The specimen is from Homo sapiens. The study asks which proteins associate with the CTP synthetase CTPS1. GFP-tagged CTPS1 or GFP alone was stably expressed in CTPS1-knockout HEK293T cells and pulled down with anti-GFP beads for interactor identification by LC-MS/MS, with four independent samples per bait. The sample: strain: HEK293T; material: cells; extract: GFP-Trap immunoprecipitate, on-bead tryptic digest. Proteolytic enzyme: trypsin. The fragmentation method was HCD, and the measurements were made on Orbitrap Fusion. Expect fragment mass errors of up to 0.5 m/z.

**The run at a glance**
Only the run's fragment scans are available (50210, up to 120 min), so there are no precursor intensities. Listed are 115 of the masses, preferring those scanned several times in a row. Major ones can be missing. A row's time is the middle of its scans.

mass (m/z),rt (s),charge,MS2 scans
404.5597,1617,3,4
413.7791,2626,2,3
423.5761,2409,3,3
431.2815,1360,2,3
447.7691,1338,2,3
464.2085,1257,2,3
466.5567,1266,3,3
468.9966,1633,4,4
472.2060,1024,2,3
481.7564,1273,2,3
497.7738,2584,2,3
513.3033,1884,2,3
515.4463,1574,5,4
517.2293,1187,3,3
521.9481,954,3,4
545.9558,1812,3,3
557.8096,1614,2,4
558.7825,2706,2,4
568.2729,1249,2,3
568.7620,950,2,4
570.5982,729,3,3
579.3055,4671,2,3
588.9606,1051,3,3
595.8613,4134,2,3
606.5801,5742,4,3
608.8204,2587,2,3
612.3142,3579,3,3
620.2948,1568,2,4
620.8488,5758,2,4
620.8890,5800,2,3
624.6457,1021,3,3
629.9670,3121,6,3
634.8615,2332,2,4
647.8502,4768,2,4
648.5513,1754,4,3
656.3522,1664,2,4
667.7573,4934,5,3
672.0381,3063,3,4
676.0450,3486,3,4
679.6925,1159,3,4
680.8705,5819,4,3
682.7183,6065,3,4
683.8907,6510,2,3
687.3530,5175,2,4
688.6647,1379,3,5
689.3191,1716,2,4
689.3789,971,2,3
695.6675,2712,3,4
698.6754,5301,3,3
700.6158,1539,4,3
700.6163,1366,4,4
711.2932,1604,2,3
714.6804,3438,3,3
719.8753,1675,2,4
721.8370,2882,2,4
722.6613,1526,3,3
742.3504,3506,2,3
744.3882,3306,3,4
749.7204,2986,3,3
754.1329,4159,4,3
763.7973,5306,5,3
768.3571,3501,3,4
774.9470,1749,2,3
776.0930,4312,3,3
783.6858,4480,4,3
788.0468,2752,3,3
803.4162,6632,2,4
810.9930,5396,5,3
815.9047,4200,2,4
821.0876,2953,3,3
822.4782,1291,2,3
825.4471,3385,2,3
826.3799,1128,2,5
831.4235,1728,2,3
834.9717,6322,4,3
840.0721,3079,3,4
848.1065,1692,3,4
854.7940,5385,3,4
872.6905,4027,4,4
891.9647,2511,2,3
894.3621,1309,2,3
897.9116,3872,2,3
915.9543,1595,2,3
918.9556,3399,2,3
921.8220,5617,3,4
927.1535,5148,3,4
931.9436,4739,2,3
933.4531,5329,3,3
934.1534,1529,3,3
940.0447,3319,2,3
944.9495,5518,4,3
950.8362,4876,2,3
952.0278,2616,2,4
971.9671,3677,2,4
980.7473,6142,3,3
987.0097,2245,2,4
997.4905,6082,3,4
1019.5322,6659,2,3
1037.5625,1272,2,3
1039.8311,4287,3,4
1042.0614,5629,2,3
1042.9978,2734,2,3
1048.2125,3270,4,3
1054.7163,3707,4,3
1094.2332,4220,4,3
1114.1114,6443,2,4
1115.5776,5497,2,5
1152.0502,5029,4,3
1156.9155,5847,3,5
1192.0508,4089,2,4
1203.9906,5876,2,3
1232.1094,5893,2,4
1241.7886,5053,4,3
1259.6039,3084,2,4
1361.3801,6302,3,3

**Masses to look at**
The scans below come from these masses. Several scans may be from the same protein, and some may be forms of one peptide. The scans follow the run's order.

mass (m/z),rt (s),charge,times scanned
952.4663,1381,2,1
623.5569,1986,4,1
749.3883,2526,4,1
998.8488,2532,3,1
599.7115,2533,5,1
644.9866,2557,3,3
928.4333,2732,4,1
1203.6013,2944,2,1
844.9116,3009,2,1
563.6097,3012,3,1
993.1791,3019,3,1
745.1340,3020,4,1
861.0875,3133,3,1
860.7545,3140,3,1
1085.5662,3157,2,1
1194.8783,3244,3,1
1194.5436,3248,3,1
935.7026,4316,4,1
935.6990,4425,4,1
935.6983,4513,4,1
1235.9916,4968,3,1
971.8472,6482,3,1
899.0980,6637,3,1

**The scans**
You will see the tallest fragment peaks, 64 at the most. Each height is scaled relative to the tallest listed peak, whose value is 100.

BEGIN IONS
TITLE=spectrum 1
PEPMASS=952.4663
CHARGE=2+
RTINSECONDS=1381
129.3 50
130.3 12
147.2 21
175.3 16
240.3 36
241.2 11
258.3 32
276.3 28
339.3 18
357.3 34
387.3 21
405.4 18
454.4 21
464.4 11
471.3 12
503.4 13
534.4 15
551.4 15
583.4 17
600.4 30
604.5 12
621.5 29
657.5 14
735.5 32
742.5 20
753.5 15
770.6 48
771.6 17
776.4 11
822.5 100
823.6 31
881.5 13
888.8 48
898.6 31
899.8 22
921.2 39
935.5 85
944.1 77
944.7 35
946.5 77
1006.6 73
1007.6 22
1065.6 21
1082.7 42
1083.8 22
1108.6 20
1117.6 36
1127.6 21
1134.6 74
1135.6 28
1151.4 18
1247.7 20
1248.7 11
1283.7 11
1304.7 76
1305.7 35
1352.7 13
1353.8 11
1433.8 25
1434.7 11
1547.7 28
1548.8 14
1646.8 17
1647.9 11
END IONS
Putative IDs:
1. KEVNEGIQALSNSEEEK - very strong, 99%
From: Formin-binding protein 4 (FNBP4, Q8N3X1)
Ion assignments:
129.3,y1-H2O+
147.2,y1+
240.3,b2-H2O+
258.3,b2+
276.3,y2+
339.3,b3-H2O+
357.3,b3+
387.3,y3-H2O+
405.4,y3+
454.4,b4-NH3+
471.3,b4+
534.4,y4+
583.4,b5-NH3+
600.4,b5+
604.5,y5-NH3+
621.5,y5+
657.5,b6+
735.5,y6+
742.5,a7+
753.5,b7-NH3+
770.6,b7+
771.6,b7+ iso1
822.5,y7+
823.6,y7+ iso1
881.5,b8-NH3+
888.8,y16++
898.6,b8+
899.8,b8+ iso1
935.5,y8+
1006.6,y9+
1007.6,y9+ iso1
1065.6,b10-NH3+
1082.7,b10+
1083.8,b10+ iso1
1134.6,y10+
1135.6,y10+ iso1
1247.7,y11+
1248.7,y11+ iso1
1283.7,b12+
1304.7,y12+
1305.7,y12+ iso1
1352.7,b13-H2O+
1433.8,y13+
1434.7,y13+ iso1
1547.7,y14+
1548.8,y14+ iso1
1646.8,y15+
1647.9,y15+ iso1

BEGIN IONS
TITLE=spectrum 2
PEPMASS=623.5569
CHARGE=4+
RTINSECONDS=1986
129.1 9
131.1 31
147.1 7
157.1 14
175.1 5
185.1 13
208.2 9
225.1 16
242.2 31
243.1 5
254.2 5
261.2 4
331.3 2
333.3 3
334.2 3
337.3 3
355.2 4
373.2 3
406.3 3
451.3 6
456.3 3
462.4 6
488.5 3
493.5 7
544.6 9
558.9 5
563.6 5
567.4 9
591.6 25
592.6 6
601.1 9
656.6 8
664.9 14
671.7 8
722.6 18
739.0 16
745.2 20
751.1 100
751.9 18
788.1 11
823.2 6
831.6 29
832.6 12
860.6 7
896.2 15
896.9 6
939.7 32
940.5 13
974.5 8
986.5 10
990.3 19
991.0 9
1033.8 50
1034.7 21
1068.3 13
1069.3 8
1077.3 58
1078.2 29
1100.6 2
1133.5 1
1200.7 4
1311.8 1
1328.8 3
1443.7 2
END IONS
Putative IDs:
1. LQPSSTSESMDQLLNKNREGEK - very strong, 99%
From: Ataxin-2 (ATXN2, Q99700)
Ion assignments:
129.1,y1-H2O+
147.1,y1+
225.1,b2-NH3+
242.2,b2+
333.3,y3+
462.4,y4+
544.6,y9++
601.1,y10++
664.9,y11++
722.6,y12++
751.1,y20+++
788.1,y13++
831.6,y14++
860.6,y7+
896.2,y15++
939.7,y16++
974.5,y8+
990.3,y17++
1033.8,y18++
1068.3,y19-H2O++
1077.3,y19++
1200.7,y10+
1328.8,y11+
1443.7,y12+

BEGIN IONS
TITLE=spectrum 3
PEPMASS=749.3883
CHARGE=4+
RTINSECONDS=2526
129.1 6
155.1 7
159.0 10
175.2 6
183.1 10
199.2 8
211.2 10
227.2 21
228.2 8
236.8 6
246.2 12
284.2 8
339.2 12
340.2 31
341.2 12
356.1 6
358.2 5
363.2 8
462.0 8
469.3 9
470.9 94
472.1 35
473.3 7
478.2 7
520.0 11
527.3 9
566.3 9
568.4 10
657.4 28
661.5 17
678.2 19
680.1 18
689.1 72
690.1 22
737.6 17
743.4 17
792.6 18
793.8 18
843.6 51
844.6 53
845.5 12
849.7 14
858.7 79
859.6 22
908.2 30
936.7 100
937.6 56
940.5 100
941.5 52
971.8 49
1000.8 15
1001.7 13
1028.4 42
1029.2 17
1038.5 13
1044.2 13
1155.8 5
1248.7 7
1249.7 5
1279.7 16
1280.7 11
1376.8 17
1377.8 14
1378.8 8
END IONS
Putative IDs:
1. KERGHTVTEPIQPLEPELPGEGQPEAR - very strong, 99%
From: DNA-directed RNA polymerase I subunit RPA34 (POLR1G, O15446)
Ion assignments:
175.2,y1+
246.2,y2+
358.2,y3-NH3+
470.9,y9++
520.0,b9++
527.3,y10++
568.4,b10++
657.4,y6+
689.1,b12++
737.6,b13++
843.6,y8+
849.7,b15-H2O++
858.7,b15++
940.5,y9+
941.5,y9+ iso1
971.8,b17++
1028.4,b18++
1038.5,b9+
1248.7,b11+
1249.7,b11+ iso1
1279.7,y12+
1280.7,y12+ iso1
1376.8,b12+
1377.8,b12+ iso1

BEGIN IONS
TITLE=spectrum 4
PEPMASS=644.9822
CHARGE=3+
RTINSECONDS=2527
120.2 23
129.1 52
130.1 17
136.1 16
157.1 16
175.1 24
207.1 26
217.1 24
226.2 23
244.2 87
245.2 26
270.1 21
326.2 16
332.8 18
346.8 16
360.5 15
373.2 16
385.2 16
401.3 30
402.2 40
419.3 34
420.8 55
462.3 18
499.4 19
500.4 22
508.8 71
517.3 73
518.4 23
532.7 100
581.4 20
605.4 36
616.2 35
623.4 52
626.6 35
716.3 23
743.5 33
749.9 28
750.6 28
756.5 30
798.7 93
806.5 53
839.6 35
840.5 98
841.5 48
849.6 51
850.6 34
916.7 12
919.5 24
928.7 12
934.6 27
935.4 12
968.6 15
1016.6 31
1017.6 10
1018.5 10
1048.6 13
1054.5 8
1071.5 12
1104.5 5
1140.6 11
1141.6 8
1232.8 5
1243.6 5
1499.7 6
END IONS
Putative IDs:
1. FSCPPNFTAKPPASESPR - very strong, 99%
From: DNA-directed RNA polymerase I subunit RPA34 (POLR1G, O15446)
Ion assignments:
157.1,y1-H2O+
175.1,y1+
207.1,a2+
217.1,b2-H2O+
420.8,y8++
500.4,y14+++
532.7,y15+++
743.5,y7+
749.9,y14++
798.7,y15++
840.5,y8+
841.5,y8+ iso1
849.6,y16++
968.6,y9+
1140.6,y11+
1141.6,y11+ iso1

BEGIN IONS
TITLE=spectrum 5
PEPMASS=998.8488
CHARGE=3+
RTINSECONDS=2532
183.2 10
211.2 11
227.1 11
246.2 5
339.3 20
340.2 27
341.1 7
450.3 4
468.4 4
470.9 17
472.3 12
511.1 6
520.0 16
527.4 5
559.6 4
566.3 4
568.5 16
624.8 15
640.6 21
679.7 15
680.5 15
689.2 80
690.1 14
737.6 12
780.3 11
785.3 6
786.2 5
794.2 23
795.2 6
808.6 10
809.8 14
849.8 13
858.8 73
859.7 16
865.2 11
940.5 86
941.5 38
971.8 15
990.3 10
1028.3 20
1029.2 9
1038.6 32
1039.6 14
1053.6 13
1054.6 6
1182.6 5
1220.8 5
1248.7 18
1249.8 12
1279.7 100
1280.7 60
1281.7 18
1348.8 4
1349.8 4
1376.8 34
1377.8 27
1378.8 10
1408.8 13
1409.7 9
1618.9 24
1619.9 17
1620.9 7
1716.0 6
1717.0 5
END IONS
The same neutral mass as scan 3, at another charge and at about the same time. Recurring here: that scan's b15++, b17++, b18++, y2+, y9+, y9++, y10++ and y12+.
Putative IDs:
1. KERGHTVTEPIQPLEPELPGEGQPEAR - very strong, 99%
From: DNA-directed RNA polymerase I subunit RPA34 (POLR1G, O15446)
Ion assignments:
246.2,y2+
470.9,y9++
472.3,y4+
520.0,b9++
527.4,y10++
568.5,b10++
624.8,b11++
640.6,y12++
689.2,b12++
737.6,b13++
780.3,b21+++
794.2,b14++
808.6,b7+
809.8,y15++
849.8,b15-H2O++
858.8,b15++
865.2,y16-H2O++
940.5,y9+
941.5,y9+ iso1
971.8,b17++
1028.3,b18++
1038.6,b9+
1039.6,b9+ iso1
1053.6,y10+
1054.6,y10+ iso1
1182.6,y11+
1220.8,a11+
1248.7,b11+
1249.8,b11+ iso1
1279.7,y12+
1280.7,y12+ iso1
1348.8,a12+
1376.8,b12+
1377.8,b12+ iso1
1408.8,y13+
1409.7,y13+ iso1
1618.9,y15+
1619.9,y15+ iso1
1716.0,b15+
1717.0,b15+ iso1

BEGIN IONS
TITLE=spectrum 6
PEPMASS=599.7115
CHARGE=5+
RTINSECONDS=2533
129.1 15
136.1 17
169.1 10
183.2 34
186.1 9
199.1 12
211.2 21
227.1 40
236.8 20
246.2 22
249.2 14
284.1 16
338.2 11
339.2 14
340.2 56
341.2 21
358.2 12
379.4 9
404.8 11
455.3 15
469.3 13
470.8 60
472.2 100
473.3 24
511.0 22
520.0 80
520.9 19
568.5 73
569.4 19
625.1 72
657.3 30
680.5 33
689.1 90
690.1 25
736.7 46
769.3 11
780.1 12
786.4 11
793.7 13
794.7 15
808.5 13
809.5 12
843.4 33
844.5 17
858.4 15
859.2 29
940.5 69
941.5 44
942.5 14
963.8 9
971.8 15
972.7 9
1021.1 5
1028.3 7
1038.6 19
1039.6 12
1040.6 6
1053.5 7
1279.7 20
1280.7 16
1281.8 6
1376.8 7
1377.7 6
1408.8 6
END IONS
The same neutral mass as scan 3, at another charge and at about the same time. Shared peaks include that scan's b17++, b18++, y2+, y6+, y8+, y9+, y9++ and y12+.
Putative IDs:
1. KERGHTVTEPIQPLEPELPGEGQPEAR - very strong, 99%
From: DNA-directed RNA polymerase I subunit RPA34 (POLR1G, O15446)
Ion assignments:
246.2,y2+
358.2,y3-NH3+
404.8,b7++
455.3,b8++ or y4-NH3+
470.8,y9++
472.2,y4+
473.3,y4+ iso1
520.0,b9++
568.5,b10++
625.1,b11++
657.3,y6+
689.1,b12++
769.3,y7-NH3+
780.1,b21+++
786.4,y7+
808.5,b7+
843.4,y8+
844.5,y8+ iso1
858.4,b15++
940.5,y9+
941.5,y9+ iso1
971.8,b17++
1028.3,b18++
1038.6,b9+
1039.6,b9+ iso1
1053.5,y10+
1279.7,y12+
1280.7,y12+ iso1
1376.8,b12+
1377.7,b12+ iso1
1408.8,y13+

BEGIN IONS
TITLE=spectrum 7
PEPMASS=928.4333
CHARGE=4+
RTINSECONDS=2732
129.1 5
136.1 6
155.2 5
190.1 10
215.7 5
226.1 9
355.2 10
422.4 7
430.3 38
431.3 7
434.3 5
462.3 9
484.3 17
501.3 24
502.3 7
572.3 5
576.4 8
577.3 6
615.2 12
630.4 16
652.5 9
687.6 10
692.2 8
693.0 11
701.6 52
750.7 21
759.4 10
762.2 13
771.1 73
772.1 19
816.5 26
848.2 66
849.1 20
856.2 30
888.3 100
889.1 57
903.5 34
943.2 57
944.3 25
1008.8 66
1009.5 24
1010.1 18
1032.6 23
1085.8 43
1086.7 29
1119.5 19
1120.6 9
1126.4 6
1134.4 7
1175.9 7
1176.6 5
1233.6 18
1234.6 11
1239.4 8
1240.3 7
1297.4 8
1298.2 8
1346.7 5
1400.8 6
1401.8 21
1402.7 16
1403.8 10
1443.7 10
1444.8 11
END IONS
Putative IDs:
1. KQSQESRMPETVPQEEMPGPPLNSESGEEAPTGR with an M+1 precursor - strong, 90%
From: DNA-directed RNA polymerase I subunit RPA34 (POLR1G, O15446)
Ion assignments:
129.1,b2++
215.7,y4++
430.3,y4+
431.3,y4+ iso1
484.3,y5-NH3+
501.3,y5+
502.3,y5+ iso1
630.4,y6+
701.6,b12++
759.4,y7+
771.1,y15++
816.5,y8+
848.2,y17++
903.5,y9+
943.2,b16++
1008.8,b17++
1032.6,y10+
1085.8,b19++
1119.5,y11+
1120.6,y11+ iso1
1134.4,b20++
1233.6,y12+
1234.6,y12+ iso1
1239.4,b22++
1346.7,y13+
1401.8,b12+
1402.7,b12+ iso1
1443.7,y14+

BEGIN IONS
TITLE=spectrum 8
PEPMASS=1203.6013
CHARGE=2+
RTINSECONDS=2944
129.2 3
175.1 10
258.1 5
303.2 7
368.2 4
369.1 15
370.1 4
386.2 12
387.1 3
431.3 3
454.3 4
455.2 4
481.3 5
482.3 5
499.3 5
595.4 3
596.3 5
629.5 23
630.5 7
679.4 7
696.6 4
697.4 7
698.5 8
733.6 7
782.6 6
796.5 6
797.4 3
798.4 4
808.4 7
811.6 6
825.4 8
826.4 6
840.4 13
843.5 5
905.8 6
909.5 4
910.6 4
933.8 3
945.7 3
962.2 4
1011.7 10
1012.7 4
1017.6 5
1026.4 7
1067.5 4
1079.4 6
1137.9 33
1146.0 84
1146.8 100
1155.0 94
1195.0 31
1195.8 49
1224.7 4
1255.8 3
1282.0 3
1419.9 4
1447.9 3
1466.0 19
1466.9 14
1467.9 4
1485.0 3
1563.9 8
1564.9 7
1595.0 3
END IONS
Putative IDs:
1. QEQINTEPLEDTVLS(+79.97)PTKKR - very strong, 99%
From: DNA-directed RNA polymerase I subunit RPA34 (POLR1G, O15446)
Ion assignments:
175.1,y1+
258.1,b2+
303.2,y2+
368.2,b3-H2O+
369.1,b3-NH3+
370.1,b3-NH3+ iso1
386.2,b3+
387.1,b3+ iso1
431.3,y3+
481.3,b4-H2O+
482.3,b4-NH3+
499.3,b4+
595.4,b5-H2O+
596.3,b5-NH3+
629.5,y5+
630.5,y5+ iso1
697.4,b6-NH3+
698.5,y6-H3PO4+
733.6,y13-H3PO4++
782.6,y13++
796.5,y6+
797.4,y6+ iso1
811.6,y7-H3PO4+
825.4,b7-H2O+
843.5,b7+
909.5,y7+
910.6,y8-H3PO4+
962.2,y17-H3PO4++
1011.7,y9-H3PO4+
1012.7,y9-H3PO4+ iso1
1067.5,b19-H3PO4++
1155.0,prec-H3PO4++
1195.0,prec-H2O++
1224.7,y10+
1255.8,y11-H3PO4+
1466.0,y13-H3PO4+
1563.9,y13+
1564.9,y13+ iso1
1595.0,y14-H3PO4+

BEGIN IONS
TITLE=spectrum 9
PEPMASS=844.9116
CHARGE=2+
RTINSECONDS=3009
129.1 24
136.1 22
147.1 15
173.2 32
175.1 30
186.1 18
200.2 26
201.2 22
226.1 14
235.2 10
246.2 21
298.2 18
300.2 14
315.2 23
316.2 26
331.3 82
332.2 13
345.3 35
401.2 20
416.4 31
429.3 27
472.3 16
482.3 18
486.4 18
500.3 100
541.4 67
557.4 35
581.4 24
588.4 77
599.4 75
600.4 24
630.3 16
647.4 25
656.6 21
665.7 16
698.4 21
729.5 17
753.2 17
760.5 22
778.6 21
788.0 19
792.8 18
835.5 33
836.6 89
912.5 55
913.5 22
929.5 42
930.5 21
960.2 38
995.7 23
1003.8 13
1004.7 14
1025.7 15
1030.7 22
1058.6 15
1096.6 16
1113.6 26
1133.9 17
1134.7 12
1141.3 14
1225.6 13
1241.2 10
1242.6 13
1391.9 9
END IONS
Putative IDs:
1. NANFEALPEDWRAR - very strong, 99%
From: Formin-binding protein 4 (FNBP4, Q8N3X1)
Ion assignments:
175.1,y1+
186.1,b2+
246.2,y2+
300.2,b3+
429.3,b4-H2O+
557.4,y9++
588.4,y4+
630.3,b6-NH3+
647.4,b6+
760.5,b7+
788.0,y13++
835.5,prec-H2O++
912.5,y7-NH3+
913.5,y7-NH3+ iso1
929.5,y7+
930.5,y7+ iso1
1096.6,y9-NH3+
1113.6,y9+
1225.6,y10-NH3+
1242.6,y10+

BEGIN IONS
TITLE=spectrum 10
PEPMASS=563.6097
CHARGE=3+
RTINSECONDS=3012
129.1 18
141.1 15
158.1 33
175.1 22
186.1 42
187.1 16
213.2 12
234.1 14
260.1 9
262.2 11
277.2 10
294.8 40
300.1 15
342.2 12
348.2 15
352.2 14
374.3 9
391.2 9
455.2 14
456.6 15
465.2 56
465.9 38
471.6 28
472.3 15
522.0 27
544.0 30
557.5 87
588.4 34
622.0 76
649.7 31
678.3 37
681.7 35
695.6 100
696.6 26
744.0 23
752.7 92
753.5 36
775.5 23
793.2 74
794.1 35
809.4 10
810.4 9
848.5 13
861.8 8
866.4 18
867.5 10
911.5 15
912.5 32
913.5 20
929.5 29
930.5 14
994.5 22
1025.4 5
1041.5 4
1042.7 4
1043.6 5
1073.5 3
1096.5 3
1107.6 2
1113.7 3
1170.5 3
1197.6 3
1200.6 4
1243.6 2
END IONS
Same neutral mass as scan 9, in a different charge state and at about the same time. The peaks in common include that scan's b2+, b3+, y1+, y4+, y7+, y9+ and y9++.
Putative IDs:
1. NANFEALPEDWRAR - very strong, 99%
From: Formin-binding protein 4 (FNBP4, Q8N3X1)
Ion assignments:
158.1,a2+
175.1,y1+
186.1,b2+
294.8,y4++
300.1,b3+
352.2,y5++
465.2,y7++
522.0,y8++
557.5,y9++
588.4,y4+
622.0,y10++
695.6,y11++
752.7,y12++
929.5,y7+
930.5,y7+ iso1
1042.7,y8+
1096.5,y9-NH3+
1113.7,y9+

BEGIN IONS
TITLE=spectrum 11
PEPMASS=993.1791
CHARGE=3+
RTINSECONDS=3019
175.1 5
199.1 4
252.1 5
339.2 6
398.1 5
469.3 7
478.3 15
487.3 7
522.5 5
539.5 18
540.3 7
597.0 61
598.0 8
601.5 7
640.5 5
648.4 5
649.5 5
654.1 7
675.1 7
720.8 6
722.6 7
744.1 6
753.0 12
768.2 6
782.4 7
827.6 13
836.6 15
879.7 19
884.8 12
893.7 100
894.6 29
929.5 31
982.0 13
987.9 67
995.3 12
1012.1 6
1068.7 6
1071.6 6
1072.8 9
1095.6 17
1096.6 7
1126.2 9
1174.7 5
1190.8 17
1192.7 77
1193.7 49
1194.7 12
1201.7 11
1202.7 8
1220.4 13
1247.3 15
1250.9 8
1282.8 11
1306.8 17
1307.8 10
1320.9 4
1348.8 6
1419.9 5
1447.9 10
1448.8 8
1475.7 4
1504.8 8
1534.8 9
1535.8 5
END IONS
Putative IDs:
1. VSAGRGSISSGLEFVSHNPPSEAATPPVAR - strong, 90%
From: Ataxin-2 (ATXN2, Q99700)
Ion assignments:
175.1,y1+
522.5,y5-NH3+
539.5,y5+
540.3,y5+ iso1
597.0,y12++
601.5,b13++
640.5,y6+
654.1,y13++
675.1,b14++
722.6,y14++
768.2,b16++
782.4,y8+
827.6,b17-H2O++
836.6,b17++
884.8,b18-H2O++ or b18-NH3++
893.7,b18++
982.0,b20-H2O++ or b20-NH3++
1095.6,y11+
1096.6,y11+ iso1
1174.7,y12-H2O+
1192.7,y12+
1193.7,y12+ iso1
1201.7,b13+
1202.7,b13+ iso1
1220.4,b25++
1306.8,y13+
1307.8,y13+ iso1
1348.8,b14+
1447.9,b15+
1448.8,b15+ iso1
1534.8,b16+
1535.8,b16+ iso1

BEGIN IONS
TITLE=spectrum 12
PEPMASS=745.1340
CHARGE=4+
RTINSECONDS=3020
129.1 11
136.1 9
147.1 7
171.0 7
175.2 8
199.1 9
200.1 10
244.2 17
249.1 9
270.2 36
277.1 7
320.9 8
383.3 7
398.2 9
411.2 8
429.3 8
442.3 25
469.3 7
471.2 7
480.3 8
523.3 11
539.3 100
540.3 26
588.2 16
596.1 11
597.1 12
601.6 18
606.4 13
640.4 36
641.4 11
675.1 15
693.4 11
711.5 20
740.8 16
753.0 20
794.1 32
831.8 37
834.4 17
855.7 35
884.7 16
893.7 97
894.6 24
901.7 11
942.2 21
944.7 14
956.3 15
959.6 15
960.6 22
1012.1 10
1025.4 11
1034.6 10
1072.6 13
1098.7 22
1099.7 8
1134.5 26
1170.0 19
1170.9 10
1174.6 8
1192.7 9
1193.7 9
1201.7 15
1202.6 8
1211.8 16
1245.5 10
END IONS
Same neutral mass as scan 11, in a different charge state and at about the same time. The peaks in common include that scan's b13++, b14++, b18++, y1+, y5+, y6+, y12+ and y12++.
Putative IDs:
1. VSAGRGSISSGLEFVSHNPPSEAATPPVAR - strong, 90%
From: Ataxin-2 (ATXN2, Q99700)
Ion assignments:
175.2,y1+
270.2,y5++
320.9,y6++
442.3,y4+
471.2,b5+
480.3,b11++
539.3,y5+
540.3,y5+ iso1
596.1,b18+++
597.1,y12++
601.6,b13++
640.4,y6+
641.4,y6+ iso1
675.1,b14++
693.4,y7-H2O+
711.5,y7+
740.8,prec-H2O++++
893.7,b18++
942.2,b19++
959.6,b11+
1072.6,b12+
1098.7,b22++
1134.5,b23++
1170.0,b24++
1174.6,y12-H2O+
1192.7,y12+
1201.7,b13+
1202.6,b13+ iso1

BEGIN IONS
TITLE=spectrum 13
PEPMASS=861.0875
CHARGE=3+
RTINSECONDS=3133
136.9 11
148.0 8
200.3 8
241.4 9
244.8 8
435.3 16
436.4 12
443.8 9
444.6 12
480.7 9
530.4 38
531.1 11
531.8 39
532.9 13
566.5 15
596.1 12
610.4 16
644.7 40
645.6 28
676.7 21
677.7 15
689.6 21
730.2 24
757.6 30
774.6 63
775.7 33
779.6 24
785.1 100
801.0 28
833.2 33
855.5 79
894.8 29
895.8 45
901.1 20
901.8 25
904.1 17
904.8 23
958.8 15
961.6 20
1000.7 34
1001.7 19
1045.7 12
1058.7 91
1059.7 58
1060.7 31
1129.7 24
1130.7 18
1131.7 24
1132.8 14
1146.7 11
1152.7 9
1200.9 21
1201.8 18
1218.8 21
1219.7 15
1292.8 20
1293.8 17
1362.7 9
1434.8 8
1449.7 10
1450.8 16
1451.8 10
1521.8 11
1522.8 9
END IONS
Putative IDs:
1. NDFRLQPSSTSESMDQLLNKNR with an M+1 precursor - very strong, 99%
From: Ataxin-2 (ATXN2, Q99700)
Ion assignments:
566.5,y9++
644.7,y5+
757.6,y6+
774.6,b6+
775.7,b6+ iso1
855.5,y15++
958.8,b8+
1000.7,y8+
1001.7,y8+ iso1
1045.7,b9+
1129.7,b10-NH3+
1130.7,b10-NH3+ iso1
1131.7,y9+
1132.8,y9+ iso1
1146.7,b10+ or b20++
1218.8,y10+
1219.7,y10+ iso1
1362.7,b12+
1434.8,y12+
1449.7,b13+

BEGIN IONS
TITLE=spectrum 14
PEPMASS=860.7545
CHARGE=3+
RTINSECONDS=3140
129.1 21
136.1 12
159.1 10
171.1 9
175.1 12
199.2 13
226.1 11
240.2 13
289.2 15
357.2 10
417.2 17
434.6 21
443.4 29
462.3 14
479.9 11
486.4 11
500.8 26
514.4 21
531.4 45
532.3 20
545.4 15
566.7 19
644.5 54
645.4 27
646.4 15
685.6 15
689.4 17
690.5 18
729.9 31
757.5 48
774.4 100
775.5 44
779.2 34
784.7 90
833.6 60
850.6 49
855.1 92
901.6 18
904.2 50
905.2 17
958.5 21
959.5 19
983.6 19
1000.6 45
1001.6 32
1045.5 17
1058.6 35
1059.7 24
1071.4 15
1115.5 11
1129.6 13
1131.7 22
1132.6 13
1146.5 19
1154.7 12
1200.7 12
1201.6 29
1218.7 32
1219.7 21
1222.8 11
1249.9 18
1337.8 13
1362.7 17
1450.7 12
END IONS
Putative IDs:
1. NDFRLQPSSTSESMDQLLNKNR - very strong, 99%
From: Ataxin-2 (ATXN2, Q99700)
Ion assignments:
175.1,y1+
289.2,y2+
417.2,y3+
443.4,y7++
479.9,b8++
500.8,y8++
514.4,y4-NH3+ or b9-H2O++
531.4,y4+
532.3,y4+ iso1
644.5,y5+
645.4,y5+ iso1
757.5,y6+
774.4,b6+
775.5,b6+ iso1
784.7,y20+++
855.1,prec-H2O+++
904.2,y16++
958.5,b8+
983.6,y8-NH3+
1000.6,y8+
1001.6,y8+ iso1
1045.5,b9+
1129.6,b10-NH3+
1131.7,y9+
1132.6,y9+ iso1
1146.5,b10+ or b20++
1200.7,y10-H2O+
1201.6,y10-NH3+
1218.7,y10+
1219.7,y10+ iso1
1362.7,b12+

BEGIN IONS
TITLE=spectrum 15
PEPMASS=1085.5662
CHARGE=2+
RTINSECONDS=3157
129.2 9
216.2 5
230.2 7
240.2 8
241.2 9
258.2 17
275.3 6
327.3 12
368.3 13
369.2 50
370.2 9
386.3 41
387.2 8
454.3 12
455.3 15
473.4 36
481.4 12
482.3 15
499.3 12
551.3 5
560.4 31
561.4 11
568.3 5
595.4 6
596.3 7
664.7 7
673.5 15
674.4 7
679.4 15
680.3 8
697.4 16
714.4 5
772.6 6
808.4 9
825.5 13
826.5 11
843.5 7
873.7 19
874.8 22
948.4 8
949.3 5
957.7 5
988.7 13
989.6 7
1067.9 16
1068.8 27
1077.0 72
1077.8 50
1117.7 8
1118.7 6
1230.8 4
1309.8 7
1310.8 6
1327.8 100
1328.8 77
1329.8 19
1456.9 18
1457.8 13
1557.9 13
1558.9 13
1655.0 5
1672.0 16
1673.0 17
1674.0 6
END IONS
Relative to scan 8, this peptide measures about 236.07 Da lighter. Recurring here: scan 8's b2+, b3+, b4+ and b7+. Shifted by that mass, divided by the ion's charge: scan 8's y6+ to 560.4 (y5+ here), y7+ to 673.5 (y6+ here), y10+ to 988.7 (y9+ here), y13+ to 1327.8 (y12+ here), y13++ to 664.7 (y12++ here).
Putative IDs:
1. QEQINTEPLEDTVLSPTKK - very strong, 99%
From: DNA-directed RNA polymerase I subunit RPA34 (POLR1G, O15446)
Ion assignments:
129.2,y1-H2O+
230.2,a2+
240.2,b2-H2O+
241.2,b2-NH3+
258.2,b2+
275.3,y2+
368.3,b3-H2O+
369.2,b3-NH3+
370.2,b3-NH3+ iso1
386.3,b3+
387.2,b3+ iso1
455.3,y4-H2O+
473.4,y4+
481.4,b4-H2O+
482.3,b4-NH3+
499.3,b4+
560.4,y5+
561.4,y5+ iso1
595.4,b5-H2O+
596.3,b5-NH3+
664.7,y12++
673.5,y6+
674.4,y6+ iso1
697.4,b6-NH3+
714.4,b6+
772.6,y7+
825.5,b7-H2O+
843.5,b7+
873.7,y8+
988.7,y9+
989.6,y9+ iso1
1077.0,prec-H2O++
1117.7,y10+
1118.7,y10+ iso1
1230.8,y11+
1309.8,y12-H2O+
1327.8,y12+
1328.8,y12+ iso1
1456.9,y13+
1457.8,y13+ iso1
1557.9,y14+
1558.9,y14+ iso1
1655.0,y15-NH3+
1672.0,y15+
1673.0,y15+ iso1

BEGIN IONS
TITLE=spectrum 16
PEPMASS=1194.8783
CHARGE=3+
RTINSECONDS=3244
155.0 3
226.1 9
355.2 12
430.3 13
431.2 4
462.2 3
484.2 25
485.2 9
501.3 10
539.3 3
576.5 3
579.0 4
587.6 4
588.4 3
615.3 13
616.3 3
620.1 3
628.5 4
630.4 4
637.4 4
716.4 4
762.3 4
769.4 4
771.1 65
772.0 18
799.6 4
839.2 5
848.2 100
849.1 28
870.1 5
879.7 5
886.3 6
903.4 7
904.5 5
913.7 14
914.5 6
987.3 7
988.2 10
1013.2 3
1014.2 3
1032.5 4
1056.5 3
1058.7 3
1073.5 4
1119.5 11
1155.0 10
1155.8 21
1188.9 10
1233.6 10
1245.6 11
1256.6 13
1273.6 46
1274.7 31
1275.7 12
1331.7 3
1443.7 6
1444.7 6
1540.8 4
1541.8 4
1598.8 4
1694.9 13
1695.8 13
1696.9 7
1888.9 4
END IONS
Putative IDs:
1. QSQESRMPETVPQEEMPGPPLNSESGEEAPTGR with an M+1 precursor - very strong, 98%
From: DNA-directed RNA polymerase I subunit RPA34 (POLR1G, O15446)
Ion assignments:
430.3,y4+
431.2,y4+ iso1
484.2,y5-NH3+
485.2,y5-NH3+ iso1
501.3,y5+
630.4,y6+
637.4,b11++
716.4,b6+
771.1,y15++
799.6,y16++
848.2,y17++
886.3,y9-NH3+
903.4,y9+
913.7,y18++
1032.5,y10+
1056.5,b9-NH3+
1073.5,b9+
1119.5,y11+
1155.0,y22++
1188.9,prec-H2O+++
1233.6,y12+
1245.6,a11+
1256.6,b11-NH3+
1273.6,b11+
1274.7,b11+ iso1
1443.7,y14+
1444.7,y14+ iso1
1540.8,y15+
1541.8,y15+ iso1
1694.9,y17+
1695.8,y17+ iso1

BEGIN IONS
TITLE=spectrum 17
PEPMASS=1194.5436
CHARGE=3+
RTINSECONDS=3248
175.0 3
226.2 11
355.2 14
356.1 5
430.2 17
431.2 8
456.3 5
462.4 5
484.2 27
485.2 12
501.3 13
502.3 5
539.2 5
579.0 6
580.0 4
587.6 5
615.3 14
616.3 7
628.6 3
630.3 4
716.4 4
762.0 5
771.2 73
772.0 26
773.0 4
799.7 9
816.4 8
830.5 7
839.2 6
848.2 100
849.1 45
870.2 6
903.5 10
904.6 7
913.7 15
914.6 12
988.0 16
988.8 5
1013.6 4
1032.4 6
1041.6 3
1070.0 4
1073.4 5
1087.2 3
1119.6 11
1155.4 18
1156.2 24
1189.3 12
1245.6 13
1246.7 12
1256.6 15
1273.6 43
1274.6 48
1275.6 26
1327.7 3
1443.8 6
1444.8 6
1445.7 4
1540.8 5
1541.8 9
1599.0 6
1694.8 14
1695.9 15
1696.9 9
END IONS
Putative IDs:
1. QSQESRMPETVPQEEMPGPPLNSESGEEAPTGR - very strong, 99%
From: DNA-directed RNA polymerase I subunit RPA34 (POLR1G, O15446)
Ion assignments:
175.0,y1+
430.2,y4+
456.3,b4-NH3+
484.2,y5-NH3+
485.2,y5-NH3+ iso1
501.3,y5+
502.3,y5+ iso1
630.3,y6+
716.4,b6+
771.2,y15++
799.7,y16++
816.4,y8+
830.5,b7-NH3+
848.2,y17++
903.5,y9+
904.6,y9+ iso1
913.7,y18++
1032.4,y10+
1070.0,b19++
1073.4,b9+
1119.6,y11+
1155.4,y22++
1245.6,a11+
1256.6,b11-NH3+
1273.6,b11+
1443.8,y14+
1444.8,y14+ iso1
1540.8,y15+
1694.8,y17+

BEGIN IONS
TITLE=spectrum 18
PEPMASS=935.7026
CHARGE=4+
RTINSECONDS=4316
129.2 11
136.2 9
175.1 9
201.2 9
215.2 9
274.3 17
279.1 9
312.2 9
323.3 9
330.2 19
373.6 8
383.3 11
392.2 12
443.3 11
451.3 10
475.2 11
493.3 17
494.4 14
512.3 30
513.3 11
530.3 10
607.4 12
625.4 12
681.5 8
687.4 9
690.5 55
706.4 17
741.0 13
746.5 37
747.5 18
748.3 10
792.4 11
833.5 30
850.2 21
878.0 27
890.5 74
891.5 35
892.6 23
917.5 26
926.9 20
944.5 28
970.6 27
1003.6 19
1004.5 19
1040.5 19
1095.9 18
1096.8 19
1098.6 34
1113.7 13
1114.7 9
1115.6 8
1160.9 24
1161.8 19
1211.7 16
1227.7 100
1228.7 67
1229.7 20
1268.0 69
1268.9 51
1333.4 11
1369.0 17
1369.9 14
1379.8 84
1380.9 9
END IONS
Putative IDs:
1. KEMQVTEAPVTQEAVNGHGALEVDMALGSPEMDVR with an M+1 precursor - moderate, 65%
2. KEMQVTEAPVTQEAVN(+0.98)GHGALEVDMALGSPEMDVR - very weak, 20%
From: DNA-directed RNA polymerase I subunit RPA34 (POLR1G, O15446)
Ion assignments, assuming the first:
175.1,y1+
274.3,y2+
746.5,y6+
747.5,y6+ iso1
833.5,y7+
890.5,y8+
891.5,y8+ iso1
917.5,b8+
1003.6,y9+
1113.7,b10+
1114.7,b10+ iso1
1160.9,b22++
1268.0,b24++
1333.4,b25++
1369.0,b26++

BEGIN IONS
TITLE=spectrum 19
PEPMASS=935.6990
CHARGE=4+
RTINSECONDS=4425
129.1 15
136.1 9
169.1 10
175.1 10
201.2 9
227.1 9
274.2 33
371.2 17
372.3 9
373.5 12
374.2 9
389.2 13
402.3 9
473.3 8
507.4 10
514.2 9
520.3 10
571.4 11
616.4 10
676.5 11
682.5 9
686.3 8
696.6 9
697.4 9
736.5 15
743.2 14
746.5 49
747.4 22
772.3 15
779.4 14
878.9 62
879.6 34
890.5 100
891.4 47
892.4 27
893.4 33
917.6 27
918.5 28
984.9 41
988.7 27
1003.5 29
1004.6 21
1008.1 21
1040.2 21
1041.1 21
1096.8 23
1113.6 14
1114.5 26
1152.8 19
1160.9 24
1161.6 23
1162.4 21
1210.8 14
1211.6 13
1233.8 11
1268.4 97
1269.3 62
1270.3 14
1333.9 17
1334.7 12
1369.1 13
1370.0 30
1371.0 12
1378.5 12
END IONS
Putative IDs:
1. KEMQVTEAPVTQEAVN(+0.98)GHGALEVDMALGSPEMDVR - strong, 85%
2. KEMQVTEAPVTQ(+0.98)EAVNGHGALEVDMALGSPEMDVR - very weak, 10%
From: DNA-directed RNA polymerase I subunit RPA34 (POLR1G, O15446)
Ion assignments, assuming the first:
175.1,y1+
274.2,y2+
371.2,b3-H2O+ or y3-H2O+
389.2,b3+ or y3+
520.3,y4+
616.4,b5+
736.5,b13++
746.5,y6+
747.4,y6+ iso1
878.9,b16++
890.5,y8+
891.4,y8+ iso1
917.6,b8+
1003.5,y9+
1040.2,b20++
1096.8,b21++
1113.6,b10+
1210.8,b23++
1268.4,b24++
1333.9,b25++
1369.1,b26++

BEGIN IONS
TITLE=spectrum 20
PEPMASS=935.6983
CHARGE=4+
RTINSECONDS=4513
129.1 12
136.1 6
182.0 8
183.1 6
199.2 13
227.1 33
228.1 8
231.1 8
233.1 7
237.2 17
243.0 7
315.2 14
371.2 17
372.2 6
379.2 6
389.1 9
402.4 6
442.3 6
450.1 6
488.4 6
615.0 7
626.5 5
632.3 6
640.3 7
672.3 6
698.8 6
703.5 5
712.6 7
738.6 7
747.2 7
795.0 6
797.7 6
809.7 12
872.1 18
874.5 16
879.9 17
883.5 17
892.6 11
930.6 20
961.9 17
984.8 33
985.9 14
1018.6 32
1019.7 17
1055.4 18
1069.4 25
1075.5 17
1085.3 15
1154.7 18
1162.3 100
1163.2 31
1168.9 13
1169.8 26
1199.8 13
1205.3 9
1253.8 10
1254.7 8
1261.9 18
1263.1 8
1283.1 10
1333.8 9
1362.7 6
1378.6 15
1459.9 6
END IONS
Putative IDs:
1. EMQVTEAPVTQEAVNGHGALEVDMALGSPEMDVRK with an M+1 precursor - moderate, 65%
2. EMQVTEAPVTQEAVN(+0.98)GHGALEVDMALGSPEMDVRK - very weak, 15%
3. EMQVTEAPVTQ(+0.98)EAVNGHGALEVDMALGSPEMDVRK - very weak, 10%
From: DNA-directed RNA polymerase I subunit RPA34 (POLR1G, O15446)
Ion assignments, assuming the first:
402.4,y3+
488.4,b4+
640.3,y18+++
874.5,y7+
961.9,y8+
1018.6,y9+
1019.7,y9+ iso1
1333.8,y12+

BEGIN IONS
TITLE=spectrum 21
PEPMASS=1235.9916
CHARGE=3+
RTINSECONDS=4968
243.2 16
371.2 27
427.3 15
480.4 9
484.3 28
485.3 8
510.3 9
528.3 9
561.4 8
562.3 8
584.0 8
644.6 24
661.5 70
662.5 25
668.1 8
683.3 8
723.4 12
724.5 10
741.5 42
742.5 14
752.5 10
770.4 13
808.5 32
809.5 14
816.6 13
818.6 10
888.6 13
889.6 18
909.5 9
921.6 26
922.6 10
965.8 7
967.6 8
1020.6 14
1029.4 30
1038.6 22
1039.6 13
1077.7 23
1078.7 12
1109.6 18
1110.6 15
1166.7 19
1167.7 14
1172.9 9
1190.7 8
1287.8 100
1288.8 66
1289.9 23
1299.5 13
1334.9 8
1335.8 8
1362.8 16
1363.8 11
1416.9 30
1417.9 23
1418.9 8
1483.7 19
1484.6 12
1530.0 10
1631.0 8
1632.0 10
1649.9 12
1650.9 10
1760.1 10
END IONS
Putative IDs:
1. NQQLKEPEAAGPVGTEPTVETLEPLGVLFPSTTKK - very strong, 99%
From: DNA-directed RNA polymerase I subunit RPA34 (POLR1G, O15446)
Ion assignments:
243.2,b2+
371.2,b3+
484.3,b4+
485.3,b4+ iso1
584.0,b11++
644.6,y12++
661.5,y6+
662.5,y6+ iso1
723.4,b6-H2O+
741.5,b6+
742.5,b6+ iso1
808.5,y7+
809.5,y7+ iso1
921.6,y8+
922.6,y8+ iso1
965.8,b19-NH3++
967.6,b8+
1020.6,b9-H2O+ or y9+
1029.4,y19++
1038.6,b9+ or b20++
1077.7,y10+
1078.7,y10+ iso1
1109.6,b10+
1110.6,b10+ iso1
1166.7,b11+
1167.7,b11+ iso1
1172.9,y22++
1190.7,y11+
1287.8,y12+
1288.8,y12+ iso1
1299.5,y25++
1334.9,y26++ or b26-H2O++
1362.8,b13+
1363.8,b13+ iso1
1416.9,y13+
1417.9,y13+ iso1
1483.7,y29++
1530.0,y14+
1631.0,y15+
1649.9,b16+
1650.9,b16+ iso1
1760.1,y16+

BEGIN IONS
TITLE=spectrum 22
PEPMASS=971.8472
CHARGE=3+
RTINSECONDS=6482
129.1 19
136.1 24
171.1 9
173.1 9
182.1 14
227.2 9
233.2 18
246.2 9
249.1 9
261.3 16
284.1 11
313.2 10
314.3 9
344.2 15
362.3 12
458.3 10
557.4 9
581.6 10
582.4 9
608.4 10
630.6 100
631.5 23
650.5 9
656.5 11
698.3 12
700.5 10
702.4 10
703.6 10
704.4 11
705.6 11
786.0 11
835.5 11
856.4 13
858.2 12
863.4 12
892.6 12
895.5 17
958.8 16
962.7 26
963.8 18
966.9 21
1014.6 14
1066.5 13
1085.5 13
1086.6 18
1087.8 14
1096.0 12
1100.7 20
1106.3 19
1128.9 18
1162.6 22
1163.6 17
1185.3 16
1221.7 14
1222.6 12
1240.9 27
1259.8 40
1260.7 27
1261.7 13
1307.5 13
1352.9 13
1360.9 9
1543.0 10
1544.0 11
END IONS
Putative IDs: no reliable match

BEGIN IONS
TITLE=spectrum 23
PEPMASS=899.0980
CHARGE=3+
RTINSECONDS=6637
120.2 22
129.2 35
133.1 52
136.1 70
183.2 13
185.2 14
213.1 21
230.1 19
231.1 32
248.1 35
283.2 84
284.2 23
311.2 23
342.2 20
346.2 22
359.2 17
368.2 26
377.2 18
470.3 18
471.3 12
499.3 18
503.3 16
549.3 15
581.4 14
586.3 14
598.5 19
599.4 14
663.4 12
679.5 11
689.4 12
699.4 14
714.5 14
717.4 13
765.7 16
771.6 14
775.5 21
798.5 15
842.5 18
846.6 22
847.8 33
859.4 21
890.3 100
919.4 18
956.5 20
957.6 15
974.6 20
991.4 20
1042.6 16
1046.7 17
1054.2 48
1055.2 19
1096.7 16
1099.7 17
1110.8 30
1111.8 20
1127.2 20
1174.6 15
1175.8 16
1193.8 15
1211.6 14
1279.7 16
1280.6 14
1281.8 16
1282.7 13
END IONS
Putative IDs:
1. FYGYDNVKEYLESLQKELVEDN - very strong, 99%
From: Cell division cycle-associated 7-like protein (CDCA7L, Q96GN5)
Ion assignments:
120.2,F immonium
133.1,y1+
136.1,Y immonium
231.1,y2-NH3+
248.1,y2+
283.2,a2+
311.2,b2+
359.2,y3-H2O+
368.2,b3+
377.2,y3+
846.6,y7+ or y14-NH3++
859.4,b7+
956.5,y8-H2O+
957.6,y8-H2O+ iso1
974.6,y8+
1054.2,b17++
1110.8,b18++
1174.6,y10+
1279.7,b10+
1280.6,b10+ iso1

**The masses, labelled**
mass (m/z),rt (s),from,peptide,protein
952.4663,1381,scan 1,KEVNEGIQALSNSEEEK,FNBP4
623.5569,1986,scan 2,LQPSSTSESMDQLLNKNREGEK,ATXN2
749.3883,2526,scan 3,KERGHTVTEPIQPLEPELPGEGQPEAR,POLR1G
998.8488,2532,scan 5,KERGHTVTEPIQPLEPELPGEGQPEAR,POLR1G
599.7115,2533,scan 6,KERGHTVTEPIQPLEPELPGEGQPEAR,POLR1G
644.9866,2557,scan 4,FSCPPNFTAKPPASESPR,POLR1G
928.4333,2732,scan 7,KQSQESRMPETVPQEEMPGPPLNSESGEEAPTGR with an M+1 precursor,POLR1G
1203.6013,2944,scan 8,QEQINTEPLEDTVLS(+79.97)PTKKR,POLR1G
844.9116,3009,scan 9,NANFEALPEDWRAR,FNBP4
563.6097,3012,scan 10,NANFEALPEDWRAR,FNBP4
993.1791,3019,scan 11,VSAGRGSISSGLEFVSHNPPSEAATPPVAR,ATXN2
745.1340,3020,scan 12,VSAGRGSISSGLEFVSHNPPSEAATPPVAR,ATXN2
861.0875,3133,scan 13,NDFRLQPSSTSESMDQLLNKNR with an M+1 precursor,ATXN2
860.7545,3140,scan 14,NDFRLQPSSTSESMDQLLNKNR,ATXN2
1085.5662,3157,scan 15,QEQINTEPLEDTVLSPTKK,POLR1G
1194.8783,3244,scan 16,QSQESRMPETVPQEEMPGPPLNSESGEEAPTGR with an M+1 precursor,POLR1G
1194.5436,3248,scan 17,QSQESRMPETVPQEEMPGPPLNSESGEEAPTGR,POLR1G
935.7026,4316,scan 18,KEMQVTEAPVTQEAVNGHGALEVDMALGSPEMDVR with an M+1 precursor (uncertain),POLR1G
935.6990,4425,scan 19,KEMQVTEAPVTQEAVN(+0.98)GHGALEVDMALGSPEMDVR (site uncertain),POLR1G
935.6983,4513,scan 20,EMQVTEAPVTQEAVNGHGALEVDMALGSPEMDVRK with an M+1 precursor (modification uncertain),POLR1G
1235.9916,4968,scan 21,NQQLKEPEAAGPVGTEPTVETLEPLGVLFPSTTKK,POLR1G
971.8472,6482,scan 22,not assigned,-
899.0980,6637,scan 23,FYGYDNVKEYLESLQKELVEDN,CDCA7L

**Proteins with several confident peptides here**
- Scans 1, 9 and 10: 2 peptides of Formin-binding protein 4 (FNBP4, Q8N3X1). These scans cover residues 302-318 and 994-1007 of its 1017 residues.
- Scans 2, 11, 12, 13 and 14: 3 peptides of Ataxin-2 (ATXN2, Q99700). These scans cover residues 636-665 and 802-827 of its 1313 residues.
- Scans 3, 4, 5, 6, 7, 8, 15, 16, 17, 18, 19, 20 and 21: 9 peptides of DNA-directed RNA polymerase I subunit RPA34 (POLR1G, O15446). These scans cover residues 12-29, 177-212, 218-252, 271-290, 428-454 and 465-498 of its 510 residues.